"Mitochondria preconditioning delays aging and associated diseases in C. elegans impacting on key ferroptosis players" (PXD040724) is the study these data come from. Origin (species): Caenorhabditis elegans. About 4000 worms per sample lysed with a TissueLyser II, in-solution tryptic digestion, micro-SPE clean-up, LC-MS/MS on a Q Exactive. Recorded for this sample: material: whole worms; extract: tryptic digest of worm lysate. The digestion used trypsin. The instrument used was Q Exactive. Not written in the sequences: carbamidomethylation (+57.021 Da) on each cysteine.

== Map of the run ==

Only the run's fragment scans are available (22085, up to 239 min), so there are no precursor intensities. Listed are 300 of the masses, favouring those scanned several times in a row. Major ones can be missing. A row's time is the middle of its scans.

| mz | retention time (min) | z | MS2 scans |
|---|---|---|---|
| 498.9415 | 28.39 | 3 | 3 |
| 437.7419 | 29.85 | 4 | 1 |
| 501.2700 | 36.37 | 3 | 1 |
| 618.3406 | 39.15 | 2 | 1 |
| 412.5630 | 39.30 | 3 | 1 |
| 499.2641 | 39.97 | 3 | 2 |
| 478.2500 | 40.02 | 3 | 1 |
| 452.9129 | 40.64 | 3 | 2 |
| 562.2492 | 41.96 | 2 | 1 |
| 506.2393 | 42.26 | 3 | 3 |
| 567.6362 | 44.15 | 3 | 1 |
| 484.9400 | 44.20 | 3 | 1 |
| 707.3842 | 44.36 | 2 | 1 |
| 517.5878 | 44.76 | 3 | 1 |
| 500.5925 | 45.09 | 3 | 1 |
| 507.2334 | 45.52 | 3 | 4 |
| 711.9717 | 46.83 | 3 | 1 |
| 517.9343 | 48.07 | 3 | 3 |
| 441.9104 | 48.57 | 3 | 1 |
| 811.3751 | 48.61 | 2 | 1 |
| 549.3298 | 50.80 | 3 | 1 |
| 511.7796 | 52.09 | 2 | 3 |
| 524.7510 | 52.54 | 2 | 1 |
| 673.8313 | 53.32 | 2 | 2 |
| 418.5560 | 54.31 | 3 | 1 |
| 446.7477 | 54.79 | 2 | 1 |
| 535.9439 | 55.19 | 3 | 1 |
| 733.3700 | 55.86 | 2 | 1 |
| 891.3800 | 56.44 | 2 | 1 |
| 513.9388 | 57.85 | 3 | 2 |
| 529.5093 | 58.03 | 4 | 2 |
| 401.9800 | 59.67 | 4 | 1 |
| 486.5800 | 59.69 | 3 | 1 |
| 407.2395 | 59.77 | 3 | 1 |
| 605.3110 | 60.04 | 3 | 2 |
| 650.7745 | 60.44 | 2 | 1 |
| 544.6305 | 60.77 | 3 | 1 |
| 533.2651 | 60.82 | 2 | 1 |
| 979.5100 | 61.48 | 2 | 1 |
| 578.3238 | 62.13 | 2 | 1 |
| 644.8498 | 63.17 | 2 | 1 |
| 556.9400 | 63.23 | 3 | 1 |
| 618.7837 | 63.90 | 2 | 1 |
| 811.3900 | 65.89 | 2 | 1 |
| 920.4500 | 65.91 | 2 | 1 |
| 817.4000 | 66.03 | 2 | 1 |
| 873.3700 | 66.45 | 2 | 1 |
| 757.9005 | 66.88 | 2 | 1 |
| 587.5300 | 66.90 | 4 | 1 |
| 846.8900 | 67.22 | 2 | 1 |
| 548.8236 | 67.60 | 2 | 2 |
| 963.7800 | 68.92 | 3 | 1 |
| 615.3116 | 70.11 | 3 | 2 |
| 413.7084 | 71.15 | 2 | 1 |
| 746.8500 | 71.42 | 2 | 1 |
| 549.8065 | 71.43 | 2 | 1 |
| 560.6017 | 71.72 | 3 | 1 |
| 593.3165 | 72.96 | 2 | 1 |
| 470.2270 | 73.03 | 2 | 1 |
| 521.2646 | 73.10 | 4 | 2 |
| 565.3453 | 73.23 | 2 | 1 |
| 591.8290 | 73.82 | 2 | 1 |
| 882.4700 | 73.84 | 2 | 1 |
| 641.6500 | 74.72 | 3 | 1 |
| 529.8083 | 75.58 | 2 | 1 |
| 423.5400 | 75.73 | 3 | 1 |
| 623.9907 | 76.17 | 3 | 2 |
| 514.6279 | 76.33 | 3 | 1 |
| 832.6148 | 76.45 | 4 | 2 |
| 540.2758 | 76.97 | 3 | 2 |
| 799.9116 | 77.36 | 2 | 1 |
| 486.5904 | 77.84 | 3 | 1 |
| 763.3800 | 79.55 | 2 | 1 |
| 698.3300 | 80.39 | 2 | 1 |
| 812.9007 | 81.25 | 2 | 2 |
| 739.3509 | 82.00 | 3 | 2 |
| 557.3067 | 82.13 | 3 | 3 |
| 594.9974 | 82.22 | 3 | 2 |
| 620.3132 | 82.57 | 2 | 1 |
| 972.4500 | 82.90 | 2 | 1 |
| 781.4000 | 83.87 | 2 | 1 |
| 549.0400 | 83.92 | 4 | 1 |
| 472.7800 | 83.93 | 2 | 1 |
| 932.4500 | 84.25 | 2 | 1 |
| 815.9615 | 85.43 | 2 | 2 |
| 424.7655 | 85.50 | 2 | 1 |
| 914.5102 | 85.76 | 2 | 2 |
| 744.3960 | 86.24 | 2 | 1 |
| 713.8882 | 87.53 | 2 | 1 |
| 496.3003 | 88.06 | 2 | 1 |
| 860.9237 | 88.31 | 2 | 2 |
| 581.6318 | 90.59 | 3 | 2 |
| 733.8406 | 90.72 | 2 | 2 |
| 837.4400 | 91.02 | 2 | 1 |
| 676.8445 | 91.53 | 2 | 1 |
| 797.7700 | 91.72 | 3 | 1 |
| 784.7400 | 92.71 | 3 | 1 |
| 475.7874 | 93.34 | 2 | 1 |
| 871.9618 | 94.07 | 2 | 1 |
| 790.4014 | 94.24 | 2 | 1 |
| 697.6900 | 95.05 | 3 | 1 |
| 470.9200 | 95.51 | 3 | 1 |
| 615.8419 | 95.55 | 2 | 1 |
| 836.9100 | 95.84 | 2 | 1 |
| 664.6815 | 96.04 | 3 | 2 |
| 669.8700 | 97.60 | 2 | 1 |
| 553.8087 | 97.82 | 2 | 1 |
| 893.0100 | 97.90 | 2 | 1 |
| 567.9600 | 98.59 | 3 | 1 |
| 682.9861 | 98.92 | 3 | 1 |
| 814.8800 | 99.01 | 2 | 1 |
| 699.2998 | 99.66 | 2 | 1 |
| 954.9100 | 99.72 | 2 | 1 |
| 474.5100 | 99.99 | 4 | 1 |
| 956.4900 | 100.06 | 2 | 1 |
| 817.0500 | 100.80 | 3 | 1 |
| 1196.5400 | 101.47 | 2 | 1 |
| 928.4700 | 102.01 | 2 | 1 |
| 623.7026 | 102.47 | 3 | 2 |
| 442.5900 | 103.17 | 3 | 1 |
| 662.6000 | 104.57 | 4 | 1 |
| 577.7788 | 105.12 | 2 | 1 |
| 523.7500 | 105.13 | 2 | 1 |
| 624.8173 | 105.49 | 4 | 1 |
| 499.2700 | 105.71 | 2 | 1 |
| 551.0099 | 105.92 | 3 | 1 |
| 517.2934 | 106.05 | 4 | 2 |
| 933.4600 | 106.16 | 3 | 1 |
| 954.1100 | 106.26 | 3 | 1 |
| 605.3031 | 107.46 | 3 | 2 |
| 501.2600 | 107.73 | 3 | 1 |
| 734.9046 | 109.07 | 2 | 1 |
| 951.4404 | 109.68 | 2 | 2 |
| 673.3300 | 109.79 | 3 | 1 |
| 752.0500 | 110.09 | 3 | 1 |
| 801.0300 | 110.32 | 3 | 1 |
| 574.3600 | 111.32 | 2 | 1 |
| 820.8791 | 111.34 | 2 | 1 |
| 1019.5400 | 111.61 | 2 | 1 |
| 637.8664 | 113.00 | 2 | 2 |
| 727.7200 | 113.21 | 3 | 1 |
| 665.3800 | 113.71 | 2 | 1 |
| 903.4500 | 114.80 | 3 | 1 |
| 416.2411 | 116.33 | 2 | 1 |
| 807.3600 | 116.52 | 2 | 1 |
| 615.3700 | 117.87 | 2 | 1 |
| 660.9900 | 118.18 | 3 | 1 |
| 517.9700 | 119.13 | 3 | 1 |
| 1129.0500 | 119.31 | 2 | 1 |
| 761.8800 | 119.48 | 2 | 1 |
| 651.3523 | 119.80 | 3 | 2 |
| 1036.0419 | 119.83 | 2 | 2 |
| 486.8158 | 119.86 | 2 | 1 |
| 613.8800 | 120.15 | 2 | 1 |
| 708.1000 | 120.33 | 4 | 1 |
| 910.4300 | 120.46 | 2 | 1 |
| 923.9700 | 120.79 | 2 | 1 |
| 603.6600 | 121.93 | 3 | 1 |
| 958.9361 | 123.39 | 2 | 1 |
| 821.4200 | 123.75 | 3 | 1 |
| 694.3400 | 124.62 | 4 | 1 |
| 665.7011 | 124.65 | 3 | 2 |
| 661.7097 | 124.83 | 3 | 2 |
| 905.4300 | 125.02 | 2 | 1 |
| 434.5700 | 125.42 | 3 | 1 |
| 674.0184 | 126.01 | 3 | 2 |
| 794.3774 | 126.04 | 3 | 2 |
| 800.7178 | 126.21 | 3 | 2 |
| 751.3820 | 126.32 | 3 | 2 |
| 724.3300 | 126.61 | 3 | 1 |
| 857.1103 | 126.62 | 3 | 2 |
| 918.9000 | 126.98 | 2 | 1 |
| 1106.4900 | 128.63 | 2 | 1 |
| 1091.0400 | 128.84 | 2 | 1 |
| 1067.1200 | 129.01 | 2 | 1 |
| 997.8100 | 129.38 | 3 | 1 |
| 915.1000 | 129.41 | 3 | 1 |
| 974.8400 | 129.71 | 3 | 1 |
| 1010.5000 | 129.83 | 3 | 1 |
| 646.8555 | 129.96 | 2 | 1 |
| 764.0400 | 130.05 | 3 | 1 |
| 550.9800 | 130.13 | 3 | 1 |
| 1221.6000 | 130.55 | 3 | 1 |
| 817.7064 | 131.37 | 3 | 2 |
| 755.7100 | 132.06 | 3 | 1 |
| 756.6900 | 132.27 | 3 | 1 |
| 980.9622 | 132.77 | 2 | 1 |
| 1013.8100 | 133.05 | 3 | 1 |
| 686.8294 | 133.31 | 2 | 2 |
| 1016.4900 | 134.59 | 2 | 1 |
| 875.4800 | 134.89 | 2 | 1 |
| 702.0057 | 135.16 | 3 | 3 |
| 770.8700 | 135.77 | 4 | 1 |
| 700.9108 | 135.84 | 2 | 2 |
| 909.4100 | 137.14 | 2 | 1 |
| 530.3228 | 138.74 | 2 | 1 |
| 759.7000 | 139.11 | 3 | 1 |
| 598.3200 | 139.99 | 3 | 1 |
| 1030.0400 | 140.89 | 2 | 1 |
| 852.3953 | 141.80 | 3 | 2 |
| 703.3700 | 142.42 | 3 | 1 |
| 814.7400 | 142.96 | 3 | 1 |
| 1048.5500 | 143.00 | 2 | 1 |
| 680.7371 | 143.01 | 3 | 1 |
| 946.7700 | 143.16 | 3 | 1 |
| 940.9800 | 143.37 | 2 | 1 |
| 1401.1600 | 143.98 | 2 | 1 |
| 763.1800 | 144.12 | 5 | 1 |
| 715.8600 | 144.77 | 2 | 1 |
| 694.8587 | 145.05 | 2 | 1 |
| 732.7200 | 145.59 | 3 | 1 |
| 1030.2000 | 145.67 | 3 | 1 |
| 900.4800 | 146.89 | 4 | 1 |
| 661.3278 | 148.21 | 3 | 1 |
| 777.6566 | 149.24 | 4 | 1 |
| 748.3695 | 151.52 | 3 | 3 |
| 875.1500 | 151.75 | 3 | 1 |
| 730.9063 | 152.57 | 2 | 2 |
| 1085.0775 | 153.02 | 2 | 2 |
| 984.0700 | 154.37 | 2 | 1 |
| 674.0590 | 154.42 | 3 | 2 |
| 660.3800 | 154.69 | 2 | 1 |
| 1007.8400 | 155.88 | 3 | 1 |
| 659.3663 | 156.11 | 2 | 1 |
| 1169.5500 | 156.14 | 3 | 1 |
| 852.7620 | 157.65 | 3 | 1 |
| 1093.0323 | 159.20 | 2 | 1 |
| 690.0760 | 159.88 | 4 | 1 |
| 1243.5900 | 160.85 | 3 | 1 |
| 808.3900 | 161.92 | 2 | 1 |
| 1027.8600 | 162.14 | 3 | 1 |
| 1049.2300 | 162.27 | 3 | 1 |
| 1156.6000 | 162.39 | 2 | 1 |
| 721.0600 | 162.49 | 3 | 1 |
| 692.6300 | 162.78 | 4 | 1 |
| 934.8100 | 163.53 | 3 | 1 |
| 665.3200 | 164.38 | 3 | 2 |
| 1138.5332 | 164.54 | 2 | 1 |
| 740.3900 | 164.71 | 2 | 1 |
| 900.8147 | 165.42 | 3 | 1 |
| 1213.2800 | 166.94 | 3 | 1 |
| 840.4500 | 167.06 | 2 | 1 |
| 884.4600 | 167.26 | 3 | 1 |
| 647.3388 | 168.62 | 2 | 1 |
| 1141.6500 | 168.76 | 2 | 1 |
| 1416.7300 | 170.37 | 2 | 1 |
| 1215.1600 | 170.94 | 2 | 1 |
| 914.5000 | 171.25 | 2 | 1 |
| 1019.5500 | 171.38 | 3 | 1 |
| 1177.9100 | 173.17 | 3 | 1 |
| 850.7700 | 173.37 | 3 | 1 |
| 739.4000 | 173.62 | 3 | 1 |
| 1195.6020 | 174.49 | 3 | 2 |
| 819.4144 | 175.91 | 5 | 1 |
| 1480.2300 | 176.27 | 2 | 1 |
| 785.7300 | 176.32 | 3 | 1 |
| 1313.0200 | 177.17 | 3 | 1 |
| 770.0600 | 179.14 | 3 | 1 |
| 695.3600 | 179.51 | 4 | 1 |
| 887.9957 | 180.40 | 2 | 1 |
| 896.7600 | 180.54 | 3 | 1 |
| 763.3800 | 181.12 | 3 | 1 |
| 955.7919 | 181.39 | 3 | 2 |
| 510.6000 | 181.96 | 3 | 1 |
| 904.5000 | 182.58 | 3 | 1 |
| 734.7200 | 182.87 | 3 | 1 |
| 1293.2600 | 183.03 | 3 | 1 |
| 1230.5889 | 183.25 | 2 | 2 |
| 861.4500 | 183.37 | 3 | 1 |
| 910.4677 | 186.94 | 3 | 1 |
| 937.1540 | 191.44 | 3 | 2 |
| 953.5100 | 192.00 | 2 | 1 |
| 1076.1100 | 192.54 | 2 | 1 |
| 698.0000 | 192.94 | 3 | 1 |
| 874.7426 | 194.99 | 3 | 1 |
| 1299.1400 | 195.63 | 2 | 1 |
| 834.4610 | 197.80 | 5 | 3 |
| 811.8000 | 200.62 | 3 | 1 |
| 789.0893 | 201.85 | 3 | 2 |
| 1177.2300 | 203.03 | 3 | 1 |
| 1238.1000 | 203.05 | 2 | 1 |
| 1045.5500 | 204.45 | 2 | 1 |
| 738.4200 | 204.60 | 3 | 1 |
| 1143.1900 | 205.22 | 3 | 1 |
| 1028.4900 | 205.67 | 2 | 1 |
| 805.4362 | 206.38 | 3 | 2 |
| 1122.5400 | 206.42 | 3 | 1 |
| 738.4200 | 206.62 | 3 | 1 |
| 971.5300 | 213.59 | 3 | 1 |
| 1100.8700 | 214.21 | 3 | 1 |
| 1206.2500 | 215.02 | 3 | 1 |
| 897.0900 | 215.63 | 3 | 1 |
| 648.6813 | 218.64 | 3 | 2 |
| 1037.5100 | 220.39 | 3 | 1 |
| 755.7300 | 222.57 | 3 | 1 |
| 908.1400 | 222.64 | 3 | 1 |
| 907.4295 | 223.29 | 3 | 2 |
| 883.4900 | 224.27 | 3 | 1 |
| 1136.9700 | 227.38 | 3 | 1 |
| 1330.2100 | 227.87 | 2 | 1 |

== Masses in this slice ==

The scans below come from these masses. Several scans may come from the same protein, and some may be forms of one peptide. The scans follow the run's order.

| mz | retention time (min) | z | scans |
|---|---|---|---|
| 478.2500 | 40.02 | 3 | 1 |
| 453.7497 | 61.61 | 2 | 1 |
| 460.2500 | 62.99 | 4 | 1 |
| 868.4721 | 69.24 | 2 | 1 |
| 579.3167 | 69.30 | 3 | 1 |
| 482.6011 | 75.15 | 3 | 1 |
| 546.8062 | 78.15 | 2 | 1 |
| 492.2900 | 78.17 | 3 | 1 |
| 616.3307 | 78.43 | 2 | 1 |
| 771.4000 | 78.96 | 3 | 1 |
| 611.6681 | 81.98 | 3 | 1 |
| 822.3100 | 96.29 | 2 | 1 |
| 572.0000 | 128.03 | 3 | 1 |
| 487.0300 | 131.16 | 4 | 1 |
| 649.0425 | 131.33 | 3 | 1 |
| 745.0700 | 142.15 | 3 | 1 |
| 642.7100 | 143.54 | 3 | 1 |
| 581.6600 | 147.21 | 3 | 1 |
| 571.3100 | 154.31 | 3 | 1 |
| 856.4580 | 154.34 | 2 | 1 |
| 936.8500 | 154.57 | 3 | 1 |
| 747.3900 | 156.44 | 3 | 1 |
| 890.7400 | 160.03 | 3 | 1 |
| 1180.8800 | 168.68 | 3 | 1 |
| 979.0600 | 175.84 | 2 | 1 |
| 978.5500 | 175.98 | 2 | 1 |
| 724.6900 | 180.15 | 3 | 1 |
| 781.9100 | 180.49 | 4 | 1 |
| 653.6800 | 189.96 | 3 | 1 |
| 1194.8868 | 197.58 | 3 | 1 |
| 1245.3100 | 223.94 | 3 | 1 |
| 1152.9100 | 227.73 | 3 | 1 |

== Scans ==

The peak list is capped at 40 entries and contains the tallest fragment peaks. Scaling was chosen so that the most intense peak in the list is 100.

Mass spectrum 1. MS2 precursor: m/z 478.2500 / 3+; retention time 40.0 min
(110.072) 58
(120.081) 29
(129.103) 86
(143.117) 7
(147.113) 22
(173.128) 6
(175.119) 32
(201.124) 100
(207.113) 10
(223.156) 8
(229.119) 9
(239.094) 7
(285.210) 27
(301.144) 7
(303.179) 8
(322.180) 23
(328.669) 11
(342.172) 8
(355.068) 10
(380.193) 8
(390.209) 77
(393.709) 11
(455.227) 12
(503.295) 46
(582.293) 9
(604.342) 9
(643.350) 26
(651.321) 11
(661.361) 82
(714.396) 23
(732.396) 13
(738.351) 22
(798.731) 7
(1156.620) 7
Peak labels: 175.119 y1, 201.124 a2, 229.119 b2, 303.179 y2, 322.180 y6-H2O²⁺, 342.172 b6-H2O²⁺, 390.209 y3, 503.295 y4, 582.293 b5-H2O, 604.342 y5, 643.350 y6-H2O, 661.361 y6, 714.396 y7-H2O, 732.396 y7
Top hit: DIKDQTAGTLSQR 0.99
Source protein: 26S proteasome non-ATPase regulatory subunit 7 (rpn-8, O61792)

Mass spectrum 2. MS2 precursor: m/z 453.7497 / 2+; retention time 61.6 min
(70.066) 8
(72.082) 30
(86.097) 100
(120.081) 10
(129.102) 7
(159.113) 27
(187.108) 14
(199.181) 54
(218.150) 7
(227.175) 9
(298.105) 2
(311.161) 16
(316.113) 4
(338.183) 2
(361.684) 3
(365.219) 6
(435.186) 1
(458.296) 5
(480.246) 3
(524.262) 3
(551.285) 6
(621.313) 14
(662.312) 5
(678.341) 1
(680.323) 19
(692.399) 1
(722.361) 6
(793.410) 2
Peak labels: 86.097 imm L/I, 120.081 imm F, 129.102 y1-H2O, 199.181 a2, 218.150 y2, 227.175 b2, 298.105 EAD-H2O internal, 316.113 EAD internal, 365.219 y3, 480.246 y4, 551.285 y5, 662.312 y6-H2O, 680.323 y6, 793.410 y7
Top hit: LIEADFAK 0.99
Source protein: Large ribosomal subunit protein uL3 (rpl-3, P50880)

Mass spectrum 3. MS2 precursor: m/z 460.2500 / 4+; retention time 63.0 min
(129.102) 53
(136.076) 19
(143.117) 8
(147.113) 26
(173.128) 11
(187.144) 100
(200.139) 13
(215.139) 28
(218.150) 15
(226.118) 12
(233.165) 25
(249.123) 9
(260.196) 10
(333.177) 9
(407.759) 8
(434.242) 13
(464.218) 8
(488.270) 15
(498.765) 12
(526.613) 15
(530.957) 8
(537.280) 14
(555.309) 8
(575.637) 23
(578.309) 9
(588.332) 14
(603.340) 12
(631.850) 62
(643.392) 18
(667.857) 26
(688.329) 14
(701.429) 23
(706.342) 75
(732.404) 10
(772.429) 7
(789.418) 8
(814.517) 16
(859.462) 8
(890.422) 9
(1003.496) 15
Peak labels: 129.102 y1-H2O, 136.076 imm Y, 147.113 y1, 233.165 a2, 260.196 y2, 407.759 y7²⁺, 488.270 y13³⁺, 526.613 y14³⁺, 575.637 y15³⁺, 603.340 y11²⁺, 667.857 y12²⁺, 701.429 y6, 789.418 y14²⁺, 814.517 y7
Top hit: LFDKEGNGYISRPTLK 0.99
Source protein: EF-hand domain-containing protein (pat-10, G5EF37)

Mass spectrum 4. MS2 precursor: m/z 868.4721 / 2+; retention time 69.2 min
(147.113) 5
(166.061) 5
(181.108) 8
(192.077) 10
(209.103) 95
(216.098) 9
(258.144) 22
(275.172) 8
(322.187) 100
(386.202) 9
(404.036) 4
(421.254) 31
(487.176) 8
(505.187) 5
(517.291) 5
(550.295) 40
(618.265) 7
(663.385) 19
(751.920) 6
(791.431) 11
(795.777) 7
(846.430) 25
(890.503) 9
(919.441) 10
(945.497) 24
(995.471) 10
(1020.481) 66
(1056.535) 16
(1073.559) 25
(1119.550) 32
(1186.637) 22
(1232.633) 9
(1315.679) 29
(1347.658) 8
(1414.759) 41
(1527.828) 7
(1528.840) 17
Peak labels: 147.113 y1, 181.108 a2, 209.103 b2, 216.098 GGT internal, 258.144 y2-NH3, 275.172 y2, 322.187 b3, 386.202 y3-H2O, 421.254 b4, 517.291 y4, 550.295 b5, 663.385 b6, 791.431 b7, 846.430 y8, 890.503 b8, 945.497 y9, 1056.535 y10-NH3, 1073.559 y10, 1186.637 y11, 1315.679 y12, 1414.759 y13, 1527.828 y14
Top hit: AHLVEIQVNGGTIEQK 0.99
Source protein: Large ribosomal subunit protein uL3 (rpl-3, P50880)

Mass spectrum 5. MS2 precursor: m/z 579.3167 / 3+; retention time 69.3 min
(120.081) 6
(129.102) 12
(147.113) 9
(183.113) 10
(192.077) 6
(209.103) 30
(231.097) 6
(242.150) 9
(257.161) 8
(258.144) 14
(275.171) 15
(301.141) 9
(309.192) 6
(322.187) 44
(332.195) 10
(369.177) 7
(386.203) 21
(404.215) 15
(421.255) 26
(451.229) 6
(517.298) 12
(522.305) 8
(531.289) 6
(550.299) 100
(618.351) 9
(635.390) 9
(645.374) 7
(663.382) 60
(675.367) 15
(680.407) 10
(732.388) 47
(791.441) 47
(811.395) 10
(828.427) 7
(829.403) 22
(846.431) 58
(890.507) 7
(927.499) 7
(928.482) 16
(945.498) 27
Same neutral mass as scan 4, in a different charge state and at about the same time. Recurring here: scan 4's b6, b7, b8, y1, y2, y4, y8 and y9.
Peak labels: 129.102 y1-H2O, 147.113 y1, 209.103 b2, 242.150 IQ internal, 257.161 y2-H2O, 258.144 y2-NH3, 275.171 y2, 322.187 b3, 332.195 b6²⁺, 386.203 y3-H2O, 404.215 y3, 421.255 b4, 517.298 y4, 522.305 a5, 531.289 b10²⁺, 550.299 b5, 618.351 y5, 635.390 a6, 645.374 b6-H2O, 663.382 b6, 675.367 y6, 732.388 y7, 791.441 b7, 828.427 y8-H2O, 829.403 y8-NH3, 846.431 y8, 890.507 b8, 928.482 y9-NH3, 945.498 y9
Top hit: AHLVEIQVNGGTIEQK 0.99
Source protein: Large ribosomal subunit protein uL3 (rpl-3, P50880)

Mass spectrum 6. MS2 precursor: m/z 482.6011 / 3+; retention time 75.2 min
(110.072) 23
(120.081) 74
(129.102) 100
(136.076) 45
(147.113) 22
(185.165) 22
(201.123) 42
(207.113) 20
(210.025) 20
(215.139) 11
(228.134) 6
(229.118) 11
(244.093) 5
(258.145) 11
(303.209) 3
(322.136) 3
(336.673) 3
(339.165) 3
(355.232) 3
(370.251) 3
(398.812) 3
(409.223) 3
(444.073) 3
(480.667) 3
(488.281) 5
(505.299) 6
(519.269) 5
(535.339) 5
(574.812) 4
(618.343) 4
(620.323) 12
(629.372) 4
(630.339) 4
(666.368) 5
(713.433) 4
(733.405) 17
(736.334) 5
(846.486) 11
Peak labels: 129.102 y1-H2O, 147.113 y1, 258.145 b3, 505.299 y4, 620.323 y5, 733.405 y6, 846.486 y7
Top hit: SGLVNELIDTKEK 0.90
Source protein: Dynein regulatory complex subunit 4 (CELE_Y18D10A.11, Q9XW20)

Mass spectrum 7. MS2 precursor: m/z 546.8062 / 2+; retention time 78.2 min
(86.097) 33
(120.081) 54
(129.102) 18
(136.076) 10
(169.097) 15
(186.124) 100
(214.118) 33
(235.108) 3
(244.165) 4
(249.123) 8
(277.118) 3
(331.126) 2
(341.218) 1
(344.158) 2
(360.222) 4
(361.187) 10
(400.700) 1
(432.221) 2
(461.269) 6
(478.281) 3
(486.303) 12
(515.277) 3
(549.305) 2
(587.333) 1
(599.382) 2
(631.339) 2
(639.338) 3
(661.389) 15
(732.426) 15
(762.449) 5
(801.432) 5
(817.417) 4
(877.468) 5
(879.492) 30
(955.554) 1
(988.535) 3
Peak labels: 86.097 imm L/I, 120.081 imm F, 129.102 y1-H2O, 186.124 a2, 214.118 b2, 344.158 b3-NH3, 360.222 y3, 361.187 b3, 432.221 b4, 461.269 y4, 661.389 y6, 732.426 y7, 879.492 y8
Top hit: NVFALSTNVK 0.99
Source protein: L-lactate dehydrogenase (ldh-1, Q27888)

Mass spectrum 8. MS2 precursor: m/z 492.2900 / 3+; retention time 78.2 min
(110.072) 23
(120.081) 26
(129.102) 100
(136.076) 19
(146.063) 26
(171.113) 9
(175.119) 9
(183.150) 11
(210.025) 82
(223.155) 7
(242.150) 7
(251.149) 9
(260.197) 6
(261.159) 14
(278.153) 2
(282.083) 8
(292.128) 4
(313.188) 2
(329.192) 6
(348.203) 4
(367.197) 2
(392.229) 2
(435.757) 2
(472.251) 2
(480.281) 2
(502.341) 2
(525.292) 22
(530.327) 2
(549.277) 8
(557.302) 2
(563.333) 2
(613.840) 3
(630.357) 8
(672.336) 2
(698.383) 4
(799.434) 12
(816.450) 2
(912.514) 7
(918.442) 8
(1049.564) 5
Peak labels: 110.072 imm H, 120.081 imm F, 129.102 y1-H2O, 136.076 imm Y, 313.188 b3, 348.203 PIH internal, 367.197 y3, 480.281 y4, 525.292 y9²⁺, 563.333 b5, 630.357 y11²⁺, 698.383 y6, 799.434 y7, 912.514 y8, 1049.564 y9
Top hit: SKPIHLTAFLGYK 0.90
Source protein: Large ribosomal subunit protein uL3 (rpl-3, P50880)

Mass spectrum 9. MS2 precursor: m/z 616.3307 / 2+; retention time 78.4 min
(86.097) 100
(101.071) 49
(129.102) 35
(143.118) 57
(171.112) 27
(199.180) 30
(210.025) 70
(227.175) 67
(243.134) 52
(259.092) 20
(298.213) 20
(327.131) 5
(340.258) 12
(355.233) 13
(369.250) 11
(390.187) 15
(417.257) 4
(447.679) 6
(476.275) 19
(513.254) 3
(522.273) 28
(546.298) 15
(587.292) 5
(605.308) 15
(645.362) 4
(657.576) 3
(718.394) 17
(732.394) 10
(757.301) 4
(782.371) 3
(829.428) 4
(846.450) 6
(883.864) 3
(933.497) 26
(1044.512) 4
Peak labels: 86.097 imm L/I, 101.071 imm Q, 129.102 y1-H2O, 143.118 a2, 171.112 b2, 243.134 LE internal, 476.275 y4, 522.273 y9-H2O²⁺, 587.292 y5-H2O, 605.308 y5, 718.394 y6, 829.428 y7-NH3, 846.450 y7, 933.497 y8, 1044.512 y9-NH3
Top hit: GLQSQLESIEK 0.99
Source protein: 26S proteasome non-ATPase regulatory subunit 7 (rpn-8, O61792)

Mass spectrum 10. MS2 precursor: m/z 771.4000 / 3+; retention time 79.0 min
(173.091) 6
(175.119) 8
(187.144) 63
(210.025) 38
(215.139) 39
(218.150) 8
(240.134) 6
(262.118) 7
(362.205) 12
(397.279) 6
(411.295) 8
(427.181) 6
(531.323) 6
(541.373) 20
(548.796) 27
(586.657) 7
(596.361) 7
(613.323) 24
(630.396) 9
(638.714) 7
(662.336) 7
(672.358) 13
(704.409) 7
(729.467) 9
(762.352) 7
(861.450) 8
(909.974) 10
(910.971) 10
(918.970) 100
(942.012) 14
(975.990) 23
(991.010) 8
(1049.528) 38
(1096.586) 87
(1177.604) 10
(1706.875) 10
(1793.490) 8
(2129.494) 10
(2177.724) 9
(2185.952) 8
Peak labels: 173.091 AT internal, 175.119 y1, 187.144 a2, 215.139 b2, 262.118 FN internal, 362.205 b3, 531.323 y4, 630.396 y5, 704.409 y13²⁺, 729.467 y6, 861.450 y16-H2O²⁺, 909.974 y17-H2O²⁺, 918.970 y17²⁺, 975.990 y18²⁺, 1049.528 y19²⁺
Top hit: TLFNPGCDHAGIATQVVVEKR 0.90
Source protein: Valine--tRNA ligase (glp-4, Q9U1Q4)

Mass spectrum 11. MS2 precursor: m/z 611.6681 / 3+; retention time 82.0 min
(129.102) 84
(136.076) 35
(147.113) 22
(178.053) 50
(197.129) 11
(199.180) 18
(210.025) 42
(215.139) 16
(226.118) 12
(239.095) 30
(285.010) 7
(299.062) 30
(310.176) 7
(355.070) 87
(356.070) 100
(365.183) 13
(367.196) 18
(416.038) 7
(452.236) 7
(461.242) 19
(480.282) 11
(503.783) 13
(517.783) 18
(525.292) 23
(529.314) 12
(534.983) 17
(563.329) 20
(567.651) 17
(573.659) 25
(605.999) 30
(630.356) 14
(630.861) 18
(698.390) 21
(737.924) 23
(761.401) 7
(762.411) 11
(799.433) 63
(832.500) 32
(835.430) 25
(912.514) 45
Relative to scan 8, this peptide measures about 358.13 Da heavier. The peaks in common include that scan's y3, y4, y6, y7, y8, y9²⁺ and y11²⁺.
Peak labels: 129.102 y1-H2O, 136.076 imm Y, 147.113 y1, 310.176 y2, 367.196 y3, 452.236 b8-H2O²⁺, 461.242 b8²⁺, 480.282 y4, 517.783 b9²⁺, 525.292 y9²⁺, 534.983 y14³⁺, 605.999 precursor-NH3³⁺, 630.356 y11²⁺, 630.861 y11²⁺ 13C, 698.390 y6, 737.924 y13²⁺, 762.411 b14²⁺, 799.433 y7, 835.430 b15-NH3²⁺, 912.514 y8
Top hit: DDKSKPIHLTAFLGYK 0.99
Source protein: Large ribosomal subunit protein uL3 (rpl-3, P50880)

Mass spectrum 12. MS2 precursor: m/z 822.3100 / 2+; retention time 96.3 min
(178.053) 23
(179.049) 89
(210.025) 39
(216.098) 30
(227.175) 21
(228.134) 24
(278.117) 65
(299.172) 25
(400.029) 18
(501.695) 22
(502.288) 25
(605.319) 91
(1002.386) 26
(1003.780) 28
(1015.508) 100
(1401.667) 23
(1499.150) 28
Peak labels: 179.049 y1, 278.117 y2, 501.695 b8²⁺, 1002.386 b8
Top hit: CHGLPCNYGFCVC 0.90
Source protein: Chondroitin proteoglycan 3 (cpg-3, Q21771)

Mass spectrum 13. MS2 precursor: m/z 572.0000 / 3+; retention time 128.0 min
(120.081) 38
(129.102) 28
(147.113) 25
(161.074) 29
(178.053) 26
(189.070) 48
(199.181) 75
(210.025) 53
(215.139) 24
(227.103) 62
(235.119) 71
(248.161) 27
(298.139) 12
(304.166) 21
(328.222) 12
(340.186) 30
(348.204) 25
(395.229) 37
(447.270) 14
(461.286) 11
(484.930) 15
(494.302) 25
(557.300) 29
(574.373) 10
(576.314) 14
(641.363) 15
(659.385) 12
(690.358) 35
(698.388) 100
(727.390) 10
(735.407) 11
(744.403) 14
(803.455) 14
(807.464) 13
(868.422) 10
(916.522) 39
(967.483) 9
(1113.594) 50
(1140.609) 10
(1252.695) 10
Peak labels: none made
Top hit: unidentified

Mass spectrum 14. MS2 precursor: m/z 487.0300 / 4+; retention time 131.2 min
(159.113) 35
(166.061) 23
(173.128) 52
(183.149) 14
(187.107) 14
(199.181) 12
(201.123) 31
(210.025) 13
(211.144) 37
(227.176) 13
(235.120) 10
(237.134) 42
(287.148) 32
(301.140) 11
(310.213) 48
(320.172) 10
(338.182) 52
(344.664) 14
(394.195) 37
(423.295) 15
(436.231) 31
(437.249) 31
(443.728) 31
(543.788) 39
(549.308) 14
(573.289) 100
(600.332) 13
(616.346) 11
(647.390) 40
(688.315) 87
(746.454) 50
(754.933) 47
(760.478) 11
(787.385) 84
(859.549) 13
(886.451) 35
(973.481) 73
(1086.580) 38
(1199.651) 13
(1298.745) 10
Peak labels: 159.113 SV-CO internal, 173.128 a2, 183.149 PL-CO internal, 187.107 SV internal, 199.181 LL-CO internal, 201.123 b2, 211.144 PL internal, 227.176 LL internal, 235.120 HP internal, 237.134 VH internal, 287.148 y4²⁺, 310.213 PLV internal, 320.172 TVH-H2O internal, 338.182 TVH internal, 344.664 y5²⁺, 394.195 y6²⁺, 423.295 PLVL internal, 436.231 y3, 437.249 b4, 443.728 y7²⁺, 543.788 y9²⁺, 549.308 y14³⁺, 573.289 y4, 600.332 y10²⁺, 647.390 b6, 688.315 y5, 746.454 b7, 754.933 y13²⁺, 787.385 y6, 859.549 b8, 886.451 y7, 973.481 y8, 1086.580 y9, 1199.651 y10
Top hit: VTVHPLVLLSVVDHFNR 0.99
Source protein: 26S proteasome non-ATPase regulatory subunit 7 (rpn-8, O61792)

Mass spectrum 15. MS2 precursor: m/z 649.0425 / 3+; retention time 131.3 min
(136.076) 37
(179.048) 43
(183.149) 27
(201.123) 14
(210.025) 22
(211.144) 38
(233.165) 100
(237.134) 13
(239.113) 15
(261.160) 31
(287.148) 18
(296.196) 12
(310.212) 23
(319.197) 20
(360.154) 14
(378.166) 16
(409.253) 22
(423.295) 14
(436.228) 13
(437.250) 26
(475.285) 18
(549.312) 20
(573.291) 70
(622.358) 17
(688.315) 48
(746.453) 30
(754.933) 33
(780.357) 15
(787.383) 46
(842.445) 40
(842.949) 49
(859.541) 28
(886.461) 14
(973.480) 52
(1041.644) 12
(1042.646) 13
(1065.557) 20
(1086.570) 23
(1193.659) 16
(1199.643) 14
The same neutral mass as scan 14, in a different charge state and at about the same time. Recurring here: scan 14's y5, y6, y7, y8, y9, y10, y13²⁺ and y14³⁺.
Peak labels: 183.149 PL-CO internal, 201.123 b2, 211.144 PL internal, 237.134 VH internal, 287.148 y4²⁺, 310.212 PLV internal, 409.253 a4, 423.295 PLVL internal, 436.228 y3, 437.250 b4, 549.312 y14³⁺, 573.291 y4, 688.315 y5, 746.453 b7, 754.933 y13²⁺, 787.383 y6, 859.541 b8, 886.461 y7, 973.480 y8, 1041.644 b10-H2O, 1042.646 b10-H2O 13C, 1086.570 y9, 1199.643 y10
Top hit: VTVHPLVLLSVVDHFNR 0.99
Source protein: 26S proteasome non-ATPase regulatory subunit 7 (rpn-8, O61792)

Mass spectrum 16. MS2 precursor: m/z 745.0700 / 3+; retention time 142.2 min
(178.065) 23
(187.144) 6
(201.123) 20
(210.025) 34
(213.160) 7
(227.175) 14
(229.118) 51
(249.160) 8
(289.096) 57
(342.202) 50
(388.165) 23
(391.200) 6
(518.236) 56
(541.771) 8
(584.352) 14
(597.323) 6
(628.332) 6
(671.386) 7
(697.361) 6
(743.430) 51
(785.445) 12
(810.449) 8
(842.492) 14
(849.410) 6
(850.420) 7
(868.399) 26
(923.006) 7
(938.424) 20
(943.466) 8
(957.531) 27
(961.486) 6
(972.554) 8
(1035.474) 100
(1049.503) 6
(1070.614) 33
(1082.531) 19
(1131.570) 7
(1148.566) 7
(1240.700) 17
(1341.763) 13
Peak labels: 289.096 b2, 342.202 IID internal, 388.165 b3, 391.200 QVY internal, 597.323 PKEIE internal, 671.386 y12²⁺, 743.430 y6, 842.492 y7, 923.006 y16²⁺, 957.531 y8, 972.554 y17²⁺, 1049.503 b9, 1070.614 y9, 1240.700 y11, 1341.763 y12
Top hit: CQVYINLTGIIDVPKEIEK picked at isotope +1 0.95
Source protein: Valine--tRNA ligase (glp-4, Q9U1Q4)

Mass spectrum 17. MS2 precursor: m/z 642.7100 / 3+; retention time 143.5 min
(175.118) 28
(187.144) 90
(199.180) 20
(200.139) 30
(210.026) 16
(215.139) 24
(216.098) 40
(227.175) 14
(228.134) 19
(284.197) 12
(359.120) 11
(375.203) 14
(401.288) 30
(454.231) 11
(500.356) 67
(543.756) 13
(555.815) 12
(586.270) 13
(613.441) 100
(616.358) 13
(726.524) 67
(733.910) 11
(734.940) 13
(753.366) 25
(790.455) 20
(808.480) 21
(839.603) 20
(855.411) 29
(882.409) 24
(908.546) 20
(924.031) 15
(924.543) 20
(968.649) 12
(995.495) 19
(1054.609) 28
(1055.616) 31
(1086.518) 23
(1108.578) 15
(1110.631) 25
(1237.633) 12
Peak labels: 175.118 y1, 199.180 LL-CO internal, 216.098 b2, 227.175 LL internal, 401.288 y3, 500.356 y4, 543.756 b9²⁺, 613.441 y5, 726.524 y6, 734.940 y12²⁺, 790.455 y13-NH3²⁺, 839.603 y7, 968.649 y8
Top hit: SQLQKENEELLLVLLR picked at isotope +1 0.99
Source protein: Dynein regulatory complex subunit 4 (CELE_Y18D10A.11, Q9XW20)

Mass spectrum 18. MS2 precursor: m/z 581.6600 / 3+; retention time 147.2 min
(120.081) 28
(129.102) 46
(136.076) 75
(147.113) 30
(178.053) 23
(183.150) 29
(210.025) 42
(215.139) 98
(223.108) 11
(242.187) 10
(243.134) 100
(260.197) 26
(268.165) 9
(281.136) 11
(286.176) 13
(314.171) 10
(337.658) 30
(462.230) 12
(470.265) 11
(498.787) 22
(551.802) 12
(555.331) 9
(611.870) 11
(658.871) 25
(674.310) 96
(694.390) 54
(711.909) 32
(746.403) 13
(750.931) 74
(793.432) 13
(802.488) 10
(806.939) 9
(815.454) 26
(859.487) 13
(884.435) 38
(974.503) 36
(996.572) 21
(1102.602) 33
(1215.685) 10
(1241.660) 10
Peak labels: 129.102 y1-H2O, 147.113 y1, 215.139 a2, 242.187 y2-H2O, 243.134 b2, 260.197 y2, 268.165 IAT-H2O internal, 286.176 IAT internal, 314.171 EIA internal, 551.802 y9²⁺, 658.871 y11²⁺, 694.390 y12²⁺, 750.931 y13²⁺, 806.939 y14-NH3²⁺, 815.454 y14²⁺, 974.503 y8, 1102.602 y9, 1215.685 y10
Top hit: IEIATLKDELLDELK 0.90
Source protein: Dynein regulatory complex subunit 4 (CELE_Y18D10A.11, Q9XW20)

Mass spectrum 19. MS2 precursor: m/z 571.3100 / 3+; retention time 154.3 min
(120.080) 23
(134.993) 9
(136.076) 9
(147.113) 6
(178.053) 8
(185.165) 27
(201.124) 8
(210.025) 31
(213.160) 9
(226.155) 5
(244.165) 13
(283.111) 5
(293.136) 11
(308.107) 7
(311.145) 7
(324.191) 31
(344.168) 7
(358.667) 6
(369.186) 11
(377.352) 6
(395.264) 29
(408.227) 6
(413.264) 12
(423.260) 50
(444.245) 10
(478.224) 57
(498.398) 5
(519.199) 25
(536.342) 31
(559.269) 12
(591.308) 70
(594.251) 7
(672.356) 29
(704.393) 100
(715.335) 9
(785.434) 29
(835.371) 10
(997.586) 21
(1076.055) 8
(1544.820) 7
Peak labels: 120.080 imm F, 147.113 y1, 226.155 y2-H2O, 244.165 y2, 308.107 b2, 444.245 y4, 519.199 b4, 559.269 y5, 672.356 y6, 715.335 b6, 785.434 y7, 997.586 y9
Top hit: FCPNPVLVIIDAEPK 0.99
Source protein: 26S proteasome non-ATPase regulatory subunit 7 (rpn-8, O61792)

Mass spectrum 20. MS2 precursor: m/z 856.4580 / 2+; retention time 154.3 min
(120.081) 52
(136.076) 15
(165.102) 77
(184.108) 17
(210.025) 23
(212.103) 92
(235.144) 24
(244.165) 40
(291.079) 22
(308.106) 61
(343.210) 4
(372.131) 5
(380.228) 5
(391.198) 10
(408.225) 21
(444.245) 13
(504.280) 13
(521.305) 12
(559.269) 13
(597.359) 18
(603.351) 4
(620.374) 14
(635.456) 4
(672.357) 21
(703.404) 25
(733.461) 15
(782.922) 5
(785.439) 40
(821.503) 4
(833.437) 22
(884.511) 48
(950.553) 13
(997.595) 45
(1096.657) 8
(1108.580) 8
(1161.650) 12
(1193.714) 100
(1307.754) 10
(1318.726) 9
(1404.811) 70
Same neutral mass as scan 19, in a different charge state and at about the same time. Recurring here: scan 19's b2, y2, y4, y5, y6, y7 and y9.
Peak labels: 120.081 imm F, 184.108 PN-CO internal, 212.103 PN internal, 244.165 y2, 308.106 b2, 372.131 CPN internal, 408.225 PNPV internal, 444.245 y4, 521.305 PNPVL internal, 559.269 y5, 597.359 y11²⁺, 620.374 PNPVLV internal, 672.357 y6, 782.922 y14²⁺, 785.439 y7, 884.511 y8, 997.595 y9, 1096.657 y10, 1193.714 y11, 1307.754 y12, 1404.811 y13
Top hit: FCPNPVLVIIDAEPK 0.99
Source protein: 26S proteasome non-ATPase regulatory subunit 7 (rpn-8, O61792)

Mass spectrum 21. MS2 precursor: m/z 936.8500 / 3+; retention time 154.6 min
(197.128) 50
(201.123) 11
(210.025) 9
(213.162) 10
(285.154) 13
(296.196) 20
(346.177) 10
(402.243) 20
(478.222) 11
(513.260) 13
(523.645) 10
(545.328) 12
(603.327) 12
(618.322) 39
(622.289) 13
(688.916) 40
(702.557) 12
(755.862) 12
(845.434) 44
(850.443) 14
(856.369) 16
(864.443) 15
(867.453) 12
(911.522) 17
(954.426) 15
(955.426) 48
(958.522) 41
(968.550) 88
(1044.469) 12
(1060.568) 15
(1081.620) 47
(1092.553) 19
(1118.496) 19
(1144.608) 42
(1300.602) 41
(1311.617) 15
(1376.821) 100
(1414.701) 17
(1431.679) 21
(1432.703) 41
Peak labels: 197.128 PV internal, 201.123 LS internal, 285.154 GIN internal, 296.196 PVV internal, 478.222 b9²⁺, 688.916 y14²⁺, 755.862 b14-H2O²⁺, 856.369 b8, 911.522 y9, 955.426 b9, 968.550 y10, 1081.620 y11, 1118.496 b10, 1300.602 b12-H2O, 1376.821 y14, 1431.679 b13
Top hit: GFHGINDDVYLSLPVVLGSAGLTHVVK picked at isotope +1 0.90
Source protein: L-lactate dehydrogenase (ldh-1, Q27888)

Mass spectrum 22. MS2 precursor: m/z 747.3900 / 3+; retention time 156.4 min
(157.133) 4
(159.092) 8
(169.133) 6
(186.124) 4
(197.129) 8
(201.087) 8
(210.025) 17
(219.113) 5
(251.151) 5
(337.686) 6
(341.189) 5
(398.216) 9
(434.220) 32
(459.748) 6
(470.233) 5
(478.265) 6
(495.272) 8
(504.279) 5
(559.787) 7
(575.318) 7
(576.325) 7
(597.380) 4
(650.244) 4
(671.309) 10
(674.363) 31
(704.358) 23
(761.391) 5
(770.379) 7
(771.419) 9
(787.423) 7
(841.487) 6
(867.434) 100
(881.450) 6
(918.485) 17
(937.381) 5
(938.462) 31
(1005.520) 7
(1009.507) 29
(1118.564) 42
Peak labels: 169.133 PV-CO internal, 186.124 y2-H2O, 197.129 PV internal, 201.087 b2, 219.113 FA internal, 341.189 y3, 434.220 y8²⁺, 459.748 b8²⁺, 495.272 b9²⁺, 504.279 KEVF internal, 559.787 b10²⁺, 671.309 y6, 770.379 y7, 771.419 b7, 867.434 y8, 918.485 b8, 938.462 y9, 1009.507 y10, 1118.564 b10
Top hit: [Acetyl]-ASTIKEVFAEIAAPVENSHGK 0.99
Source protein: L-lactate dehydrogenase (ldh-1, Q27888)

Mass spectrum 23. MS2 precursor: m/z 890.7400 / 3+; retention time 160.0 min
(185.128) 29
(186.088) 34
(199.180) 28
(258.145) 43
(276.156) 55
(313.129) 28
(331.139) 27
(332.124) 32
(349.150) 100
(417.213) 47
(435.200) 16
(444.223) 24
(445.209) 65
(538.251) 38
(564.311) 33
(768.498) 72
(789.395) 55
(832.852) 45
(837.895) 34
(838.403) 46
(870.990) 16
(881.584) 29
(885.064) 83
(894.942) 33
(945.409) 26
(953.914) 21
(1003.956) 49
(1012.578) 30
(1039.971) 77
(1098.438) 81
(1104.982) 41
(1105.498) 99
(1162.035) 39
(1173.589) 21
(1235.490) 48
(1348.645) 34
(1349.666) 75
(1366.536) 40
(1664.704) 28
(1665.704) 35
Peak labels: 186.088 b2, 258.145 y2-H2O, 276.156 y2, 331.139 b3-H2O, 332.124 b3-NH3, 349.150 b3, 417.213 IMAT internal, 444.223 b4-H2O, 445.209 b4-NH3, 538.251 y4, 832.852 y14²⁺, 885.064 precursor-NH3³⁺, 1003.956 y17²⁺, 1098.438 y9, 1104.982 y19²⁺, 1173.589 b11-H2O, 1235.490 y10, 1366.536 y11, 1664.704 y14, 1665.704 y14 13C
Top hit: QGYIMATQIGQIMHGMEQDFDEK 0.90
Source protein: EF-hand domain-containing protein (pat-10, G5EF37)

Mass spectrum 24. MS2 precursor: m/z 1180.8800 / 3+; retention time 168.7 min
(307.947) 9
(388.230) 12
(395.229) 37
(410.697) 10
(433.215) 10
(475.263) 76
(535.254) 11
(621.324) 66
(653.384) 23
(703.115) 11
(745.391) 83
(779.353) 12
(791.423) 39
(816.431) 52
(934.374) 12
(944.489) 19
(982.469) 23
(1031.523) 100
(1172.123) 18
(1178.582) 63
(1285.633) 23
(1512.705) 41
Peak labels: 388.230 y3, 475.263 y4, 745.391 y7, 816.431 y8, 944.489 y9, 982.469 b10, 1031.523 y10, 1178.582 y11, 1512.705 y14
Top hit: SGFSVYVGNAPFQTTEDDLGNYFSQAGNVSNVR 0.90
Source protein: RRM domain-containing protein (rbm-3.2, O45713)

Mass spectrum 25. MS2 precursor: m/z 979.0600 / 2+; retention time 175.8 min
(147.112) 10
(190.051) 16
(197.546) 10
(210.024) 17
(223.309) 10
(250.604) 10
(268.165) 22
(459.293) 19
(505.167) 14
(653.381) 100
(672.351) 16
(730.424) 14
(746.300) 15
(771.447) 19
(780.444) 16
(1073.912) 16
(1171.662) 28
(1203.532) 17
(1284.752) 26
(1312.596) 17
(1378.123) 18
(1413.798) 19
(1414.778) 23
Peak labels: 147.112 y1, 268.165 b3-H2O, 459.293 y4, 672.351 b6, 771.447 y14²⁺, 1171.662 y11, 1284.752 y12, 1413.798 y13
Top hit: ATLEKEIENITAAIAQLK picked at isotope +1 0.90
Source protein: Valine--tRNA ligase (glp-4, Q9U1Q4)

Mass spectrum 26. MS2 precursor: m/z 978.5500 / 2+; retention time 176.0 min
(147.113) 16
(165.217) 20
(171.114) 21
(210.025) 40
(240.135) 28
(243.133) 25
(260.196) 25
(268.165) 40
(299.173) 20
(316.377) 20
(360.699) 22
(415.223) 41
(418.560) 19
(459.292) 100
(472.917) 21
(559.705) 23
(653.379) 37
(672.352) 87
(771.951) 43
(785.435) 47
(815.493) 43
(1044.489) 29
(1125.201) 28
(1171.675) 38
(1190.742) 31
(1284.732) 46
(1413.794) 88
Peak labels: 147.113 y1, 243.133 LE internal, 260.196 y2, 268.165 b3-H2O, 415.223 b4, 459.292 y4, 672.352 b6, 785.435 b7, 815.493 y8, 1171.675 y11, 1284.732 y12, 1413.794 y13
Top hit: ATLEKEIENITAAIAQLK 0.90
Source protein: Valine--tRNA ligase (glp-4, Q9U1Q4)

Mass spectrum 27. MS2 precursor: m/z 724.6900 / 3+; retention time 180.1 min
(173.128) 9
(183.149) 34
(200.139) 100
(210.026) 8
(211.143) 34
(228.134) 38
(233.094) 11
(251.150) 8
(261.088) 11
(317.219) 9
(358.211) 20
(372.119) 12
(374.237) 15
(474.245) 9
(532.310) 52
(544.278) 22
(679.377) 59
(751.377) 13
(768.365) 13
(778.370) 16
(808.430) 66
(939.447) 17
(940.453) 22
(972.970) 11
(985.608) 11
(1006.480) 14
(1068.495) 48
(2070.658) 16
Peak labels: 183.149 LP-CO internal, 200.139 a2, 211.143 LP internal, 228.134 b2, 233.094 EM-CO internal, 261.088 EM internal, 317.219 y3, 358.211 PIF internal, 374.237 y4, 532.310 y6, 544.278 PIFAD internal, 679.377 y7, 808.430 y8, 939.447 y9, 972.970 y18²⁺, 1068.495 y10
Top hit: NLPIFADSFVEMEFGTGAVK 0.90
Source protein: Valine--tRNA ligase (glp-4, Q9U1Q4)

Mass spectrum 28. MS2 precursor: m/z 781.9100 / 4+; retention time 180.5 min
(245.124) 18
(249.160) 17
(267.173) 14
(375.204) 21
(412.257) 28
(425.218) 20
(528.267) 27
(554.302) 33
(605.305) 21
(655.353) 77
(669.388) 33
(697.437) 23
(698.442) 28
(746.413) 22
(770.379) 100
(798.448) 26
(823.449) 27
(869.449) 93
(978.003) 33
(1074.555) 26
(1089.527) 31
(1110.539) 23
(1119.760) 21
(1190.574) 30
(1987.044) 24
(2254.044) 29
Peak labels: 425.218 PPMV internal, 528.267 b5, 554.302 y5, 655.353 y6, 770.379 y7, 823.449 b8-H2O, 869.449 y8, 978.003 y19²⁺, 1089.527 y10, 1190.574 y11
Top hit: EVVEAVTIVETPPMVIAGVTGYVDTPQGPR 0.90
Source protein: Large ribosomal subunit protein uL3 (rpl-3, P50880)

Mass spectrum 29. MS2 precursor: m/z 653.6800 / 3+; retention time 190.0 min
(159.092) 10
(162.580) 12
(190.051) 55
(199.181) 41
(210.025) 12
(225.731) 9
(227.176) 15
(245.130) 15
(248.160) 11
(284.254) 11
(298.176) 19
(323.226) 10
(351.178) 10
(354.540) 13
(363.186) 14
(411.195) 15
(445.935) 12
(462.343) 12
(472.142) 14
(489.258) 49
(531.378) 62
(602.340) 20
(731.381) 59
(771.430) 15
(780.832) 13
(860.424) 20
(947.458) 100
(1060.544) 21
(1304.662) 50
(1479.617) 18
Peak labels: 159.092 imm W, 199.181 a2, 227.176 b2, 245.130 y3²⁺, 298.176 ISP internal, 489.258 y3, 602.340 y4, 731.381 y5, 860.424 y6, 947.458 y7, 1060.544 y8, 1304.662 y10
Top hit: LISPLMPFISEELWQR 0.90
Source protein: Valine--tRNA ligase (glp-4, Q9U1Q4)

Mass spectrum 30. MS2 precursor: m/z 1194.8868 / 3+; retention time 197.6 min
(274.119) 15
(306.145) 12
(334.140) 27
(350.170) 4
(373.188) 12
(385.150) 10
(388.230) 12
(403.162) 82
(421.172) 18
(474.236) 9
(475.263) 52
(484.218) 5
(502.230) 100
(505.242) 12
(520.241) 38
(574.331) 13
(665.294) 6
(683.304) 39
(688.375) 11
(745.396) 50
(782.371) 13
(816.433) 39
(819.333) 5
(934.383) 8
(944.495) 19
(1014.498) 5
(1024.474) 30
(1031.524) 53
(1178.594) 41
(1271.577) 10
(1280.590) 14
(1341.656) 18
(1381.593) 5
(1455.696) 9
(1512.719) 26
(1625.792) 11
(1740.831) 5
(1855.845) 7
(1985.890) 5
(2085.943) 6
Relative to scan 24, the neutral mass is about 42.02 Da heavier. Shared peaks include that scan's y3, y4, y7, y8, y9, y10, y11 and y14. Moved by the same mass: that scan's b10 to 1024.474.
Peak labels: 306.145 a3, 334.140 b3, 350.170 SVY internal, 373.188 PFQ internal, 388.230 y3, 403.162 b4-H2O, 421.172 b4, 474.236 PFQT internal, 475.263 y4, 502.230 b5-H2O, 520.241 b5, 574.331 y5, 665.294 b6-H2O, 683.304 b6, 688.375 y6, 745.396 y7, 782.371 b7, 816.433 y8, 944.495 y9, 1014.498 y10-NH3, 1024.474 b10, 1031.524 y10, 1178.594 y11, 1271.577 y23-NH3²⁺, 1341.656 y12, 1455.696 y13, 1512.719 y14, 1625.792 y15, 1740.831 y16, 1855.845 y17, 2085.943 y19
Top hit: [Acetyl]-SGFSVYVGNAPFQTTEDDLGNYFSQAGNVSNVR 0.99
Source protein: RRM domain-containing protein (rbm-3.2, O45713)

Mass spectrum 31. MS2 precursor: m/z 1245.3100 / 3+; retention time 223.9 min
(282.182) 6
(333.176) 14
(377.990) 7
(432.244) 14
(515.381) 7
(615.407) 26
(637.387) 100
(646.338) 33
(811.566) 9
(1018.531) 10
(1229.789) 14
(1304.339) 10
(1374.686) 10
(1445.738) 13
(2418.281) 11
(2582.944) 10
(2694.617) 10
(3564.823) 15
Peak labels: 282.182 b3-H2O, 333.176 y3, 432.244 y4, 646.338 y6, 1018.531 y9, 1374.686 y12, 1445.738 y13
Top hit: VTVVGVGQVGMACAYSILQQNLANELCLVDVVADK 0.60
Source protein: L-lactate dehydrogenase (ldh-1, Q27888), if the peptide is right

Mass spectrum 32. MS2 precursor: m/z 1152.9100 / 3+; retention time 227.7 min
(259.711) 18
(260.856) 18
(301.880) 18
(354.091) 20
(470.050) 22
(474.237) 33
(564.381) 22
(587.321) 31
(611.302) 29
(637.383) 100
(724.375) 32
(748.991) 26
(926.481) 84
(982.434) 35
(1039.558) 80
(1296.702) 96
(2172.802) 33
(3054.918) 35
Peak labels: 474.237 b4, 587.321 b5, 611.302 y5, 926.481 y8, 1039.558 y9, 1296.702 y12
Top hit: ITMQILSETPEDESMLNDISAVITTLTFSEK 0.60
Source protein: Valine--tRNA ligase (glp-4, Q9U1Q4), if the peptide is right

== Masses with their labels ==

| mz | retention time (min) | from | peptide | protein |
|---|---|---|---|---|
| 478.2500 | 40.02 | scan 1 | DIKDQTAGTLSQR | rpn-8 |
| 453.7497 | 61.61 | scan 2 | LIEADFAK | rpl-3 |
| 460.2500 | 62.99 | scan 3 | LFDKEGNGYISRPTLK | pat-10 |
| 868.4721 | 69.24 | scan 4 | AHLVEIQVNGGTIEQK | rpl-3 |
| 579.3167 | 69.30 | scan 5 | AHLVEIQVNGGTIEQK | rpl-3 |
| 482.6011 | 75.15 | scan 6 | SGLVNELIDTKEK | Dynein regulatory complex subunit 4 (Q9XW20) |
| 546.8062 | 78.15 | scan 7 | NVFALSTNVK | ldh-1 |
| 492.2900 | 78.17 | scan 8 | SKPIHLTAFLGYK | rpl-3 |
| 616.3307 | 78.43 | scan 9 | GLQSQLESIEK | rpn-8 |
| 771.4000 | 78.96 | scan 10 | TLFNPGCDHAGIATQVVVEKR | glp-4 |
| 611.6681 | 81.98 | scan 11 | DDKSKPIHLTAFLGYK | rpl-3 |
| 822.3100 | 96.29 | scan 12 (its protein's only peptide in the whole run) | CHGLPCNYGFCVC | cpg-3 (rests on one peptide) |
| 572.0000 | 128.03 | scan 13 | unknown | - |
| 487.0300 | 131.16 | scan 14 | VTVHPLVLLSVVDHFNR | rpn-8 |
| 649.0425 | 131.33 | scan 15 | VTVHPLVLLSVVDHFNR | rpn-8 |
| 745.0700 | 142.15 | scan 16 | CQVYINLTGIIDVPKEIEK picked at isotope +1 | glp-4 |
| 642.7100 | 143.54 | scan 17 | SQLQKENEELLLVLLR picked at isotope +1 | Dynein regulatory complex subunit 4 (Q9XW20) |
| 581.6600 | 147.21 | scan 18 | IEIATLKDELLDELK | Dynein regulatory complex subunit 4 (Q9XW20) |
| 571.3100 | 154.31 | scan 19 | FCPNPVLVIIDAEPK | rpn-8 |
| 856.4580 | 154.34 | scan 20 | FCPNPVLVIIDAEPK | rpn-8 |
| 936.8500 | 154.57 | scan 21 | GFHGINDDVYLSLPVVLGSAGLTHVVK picked at isotope +1 | ldh-1 |
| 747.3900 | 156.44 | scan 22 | [Acetyl]-ASTIKEVFAEIAAPVENSHGK | ldh-1 |
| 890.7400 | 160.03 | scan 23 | QGYIMATQIGQIMHGMEQDFDEK | pat-10 |
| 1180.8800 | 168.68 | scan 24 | SGFSVYVGNAPFQTTEDDLGNYFSQAGNVSNVR | rbm-3.2 |
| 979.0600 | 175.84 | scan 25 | ATLEKEIENITAAIAQLK picked at isotope +1 | glp-4 |
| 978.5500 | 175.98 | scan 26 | ATLEKEIENITAAIAQLK | glp-4 |
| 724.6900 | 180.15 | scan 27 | NLPIFADSFVEMEFGTGAVK | glp-4 |
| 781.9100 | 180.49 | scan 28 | EVVEAVTIVETPPMVIAGVTGYVDTPQGPR | rpl-3 |
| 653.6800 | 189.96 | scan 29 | LISPLMPFISEELWQR | glp-4 |
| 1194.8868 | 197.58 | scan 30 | [Acetyl]-SGFSVYVGNAPFQTTEDDLGNYFSQAGNVSNVR | rbm-3.2 |
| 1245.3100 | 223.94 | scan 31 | VTVVGVGQVGMACAYSILQQNLANELCLVDVVADK (uncertain) | ldh-1, if the peptide is right |
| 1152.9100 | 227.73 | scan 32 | ITMQILSETPEDESMLNDISAVITTLTFSEK (uncertain) | glp-4, if the peptide is right |

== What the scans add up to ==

- Scans 1, 9, 14, 15, 19 and 20: 4 peptides of 26S proteasome non-ATPase regulatory subunit 7 (rpn-8, O61792). These scans cover residues 41-57, 148-162, 211-223 and 233-243 of its 362 residues.
- Scans 2, 4, 5, 8, 11 and 28: 5 peptides of Large ribosomal subunit protein uL3 (rpl-3, P50880). These scans cover residues 35-50, 71-100, 145-152 and 178-193 of its 401 residues.
- Scans 3 and 23: 2 peptides of EF-hand domain-containing protein (pat-10, G5EF37). These scans cover residues 32-54 and 102-117 of its 161 residues.
- Scans 6, 17 and 18: 3 peptides of Dynein regulatory complex subunit 4 (CELE_Y18D10A.11, Q9XW20). These scans cover residues 7-21, 96-111 and 162-174 of its 248 residues.
- Scans 7, 21 and 22: 3 peptides of L-lactate dehydrogenase (ldh-1, Q27888). These scans cover residues 2-22 and 270-306 of its 333 residues. Scan 31 may belong here too.
- Scans 10, 16, 25, 26, 27 and 29: 5 peptides of Valine--tRNA ligase (glp-4, Q9U1Q4). These scans cover residues 158-178, 354-373, 840-855, 971-989 and 1030-1047 of its 1050 residues. Scan 32 may belong here too.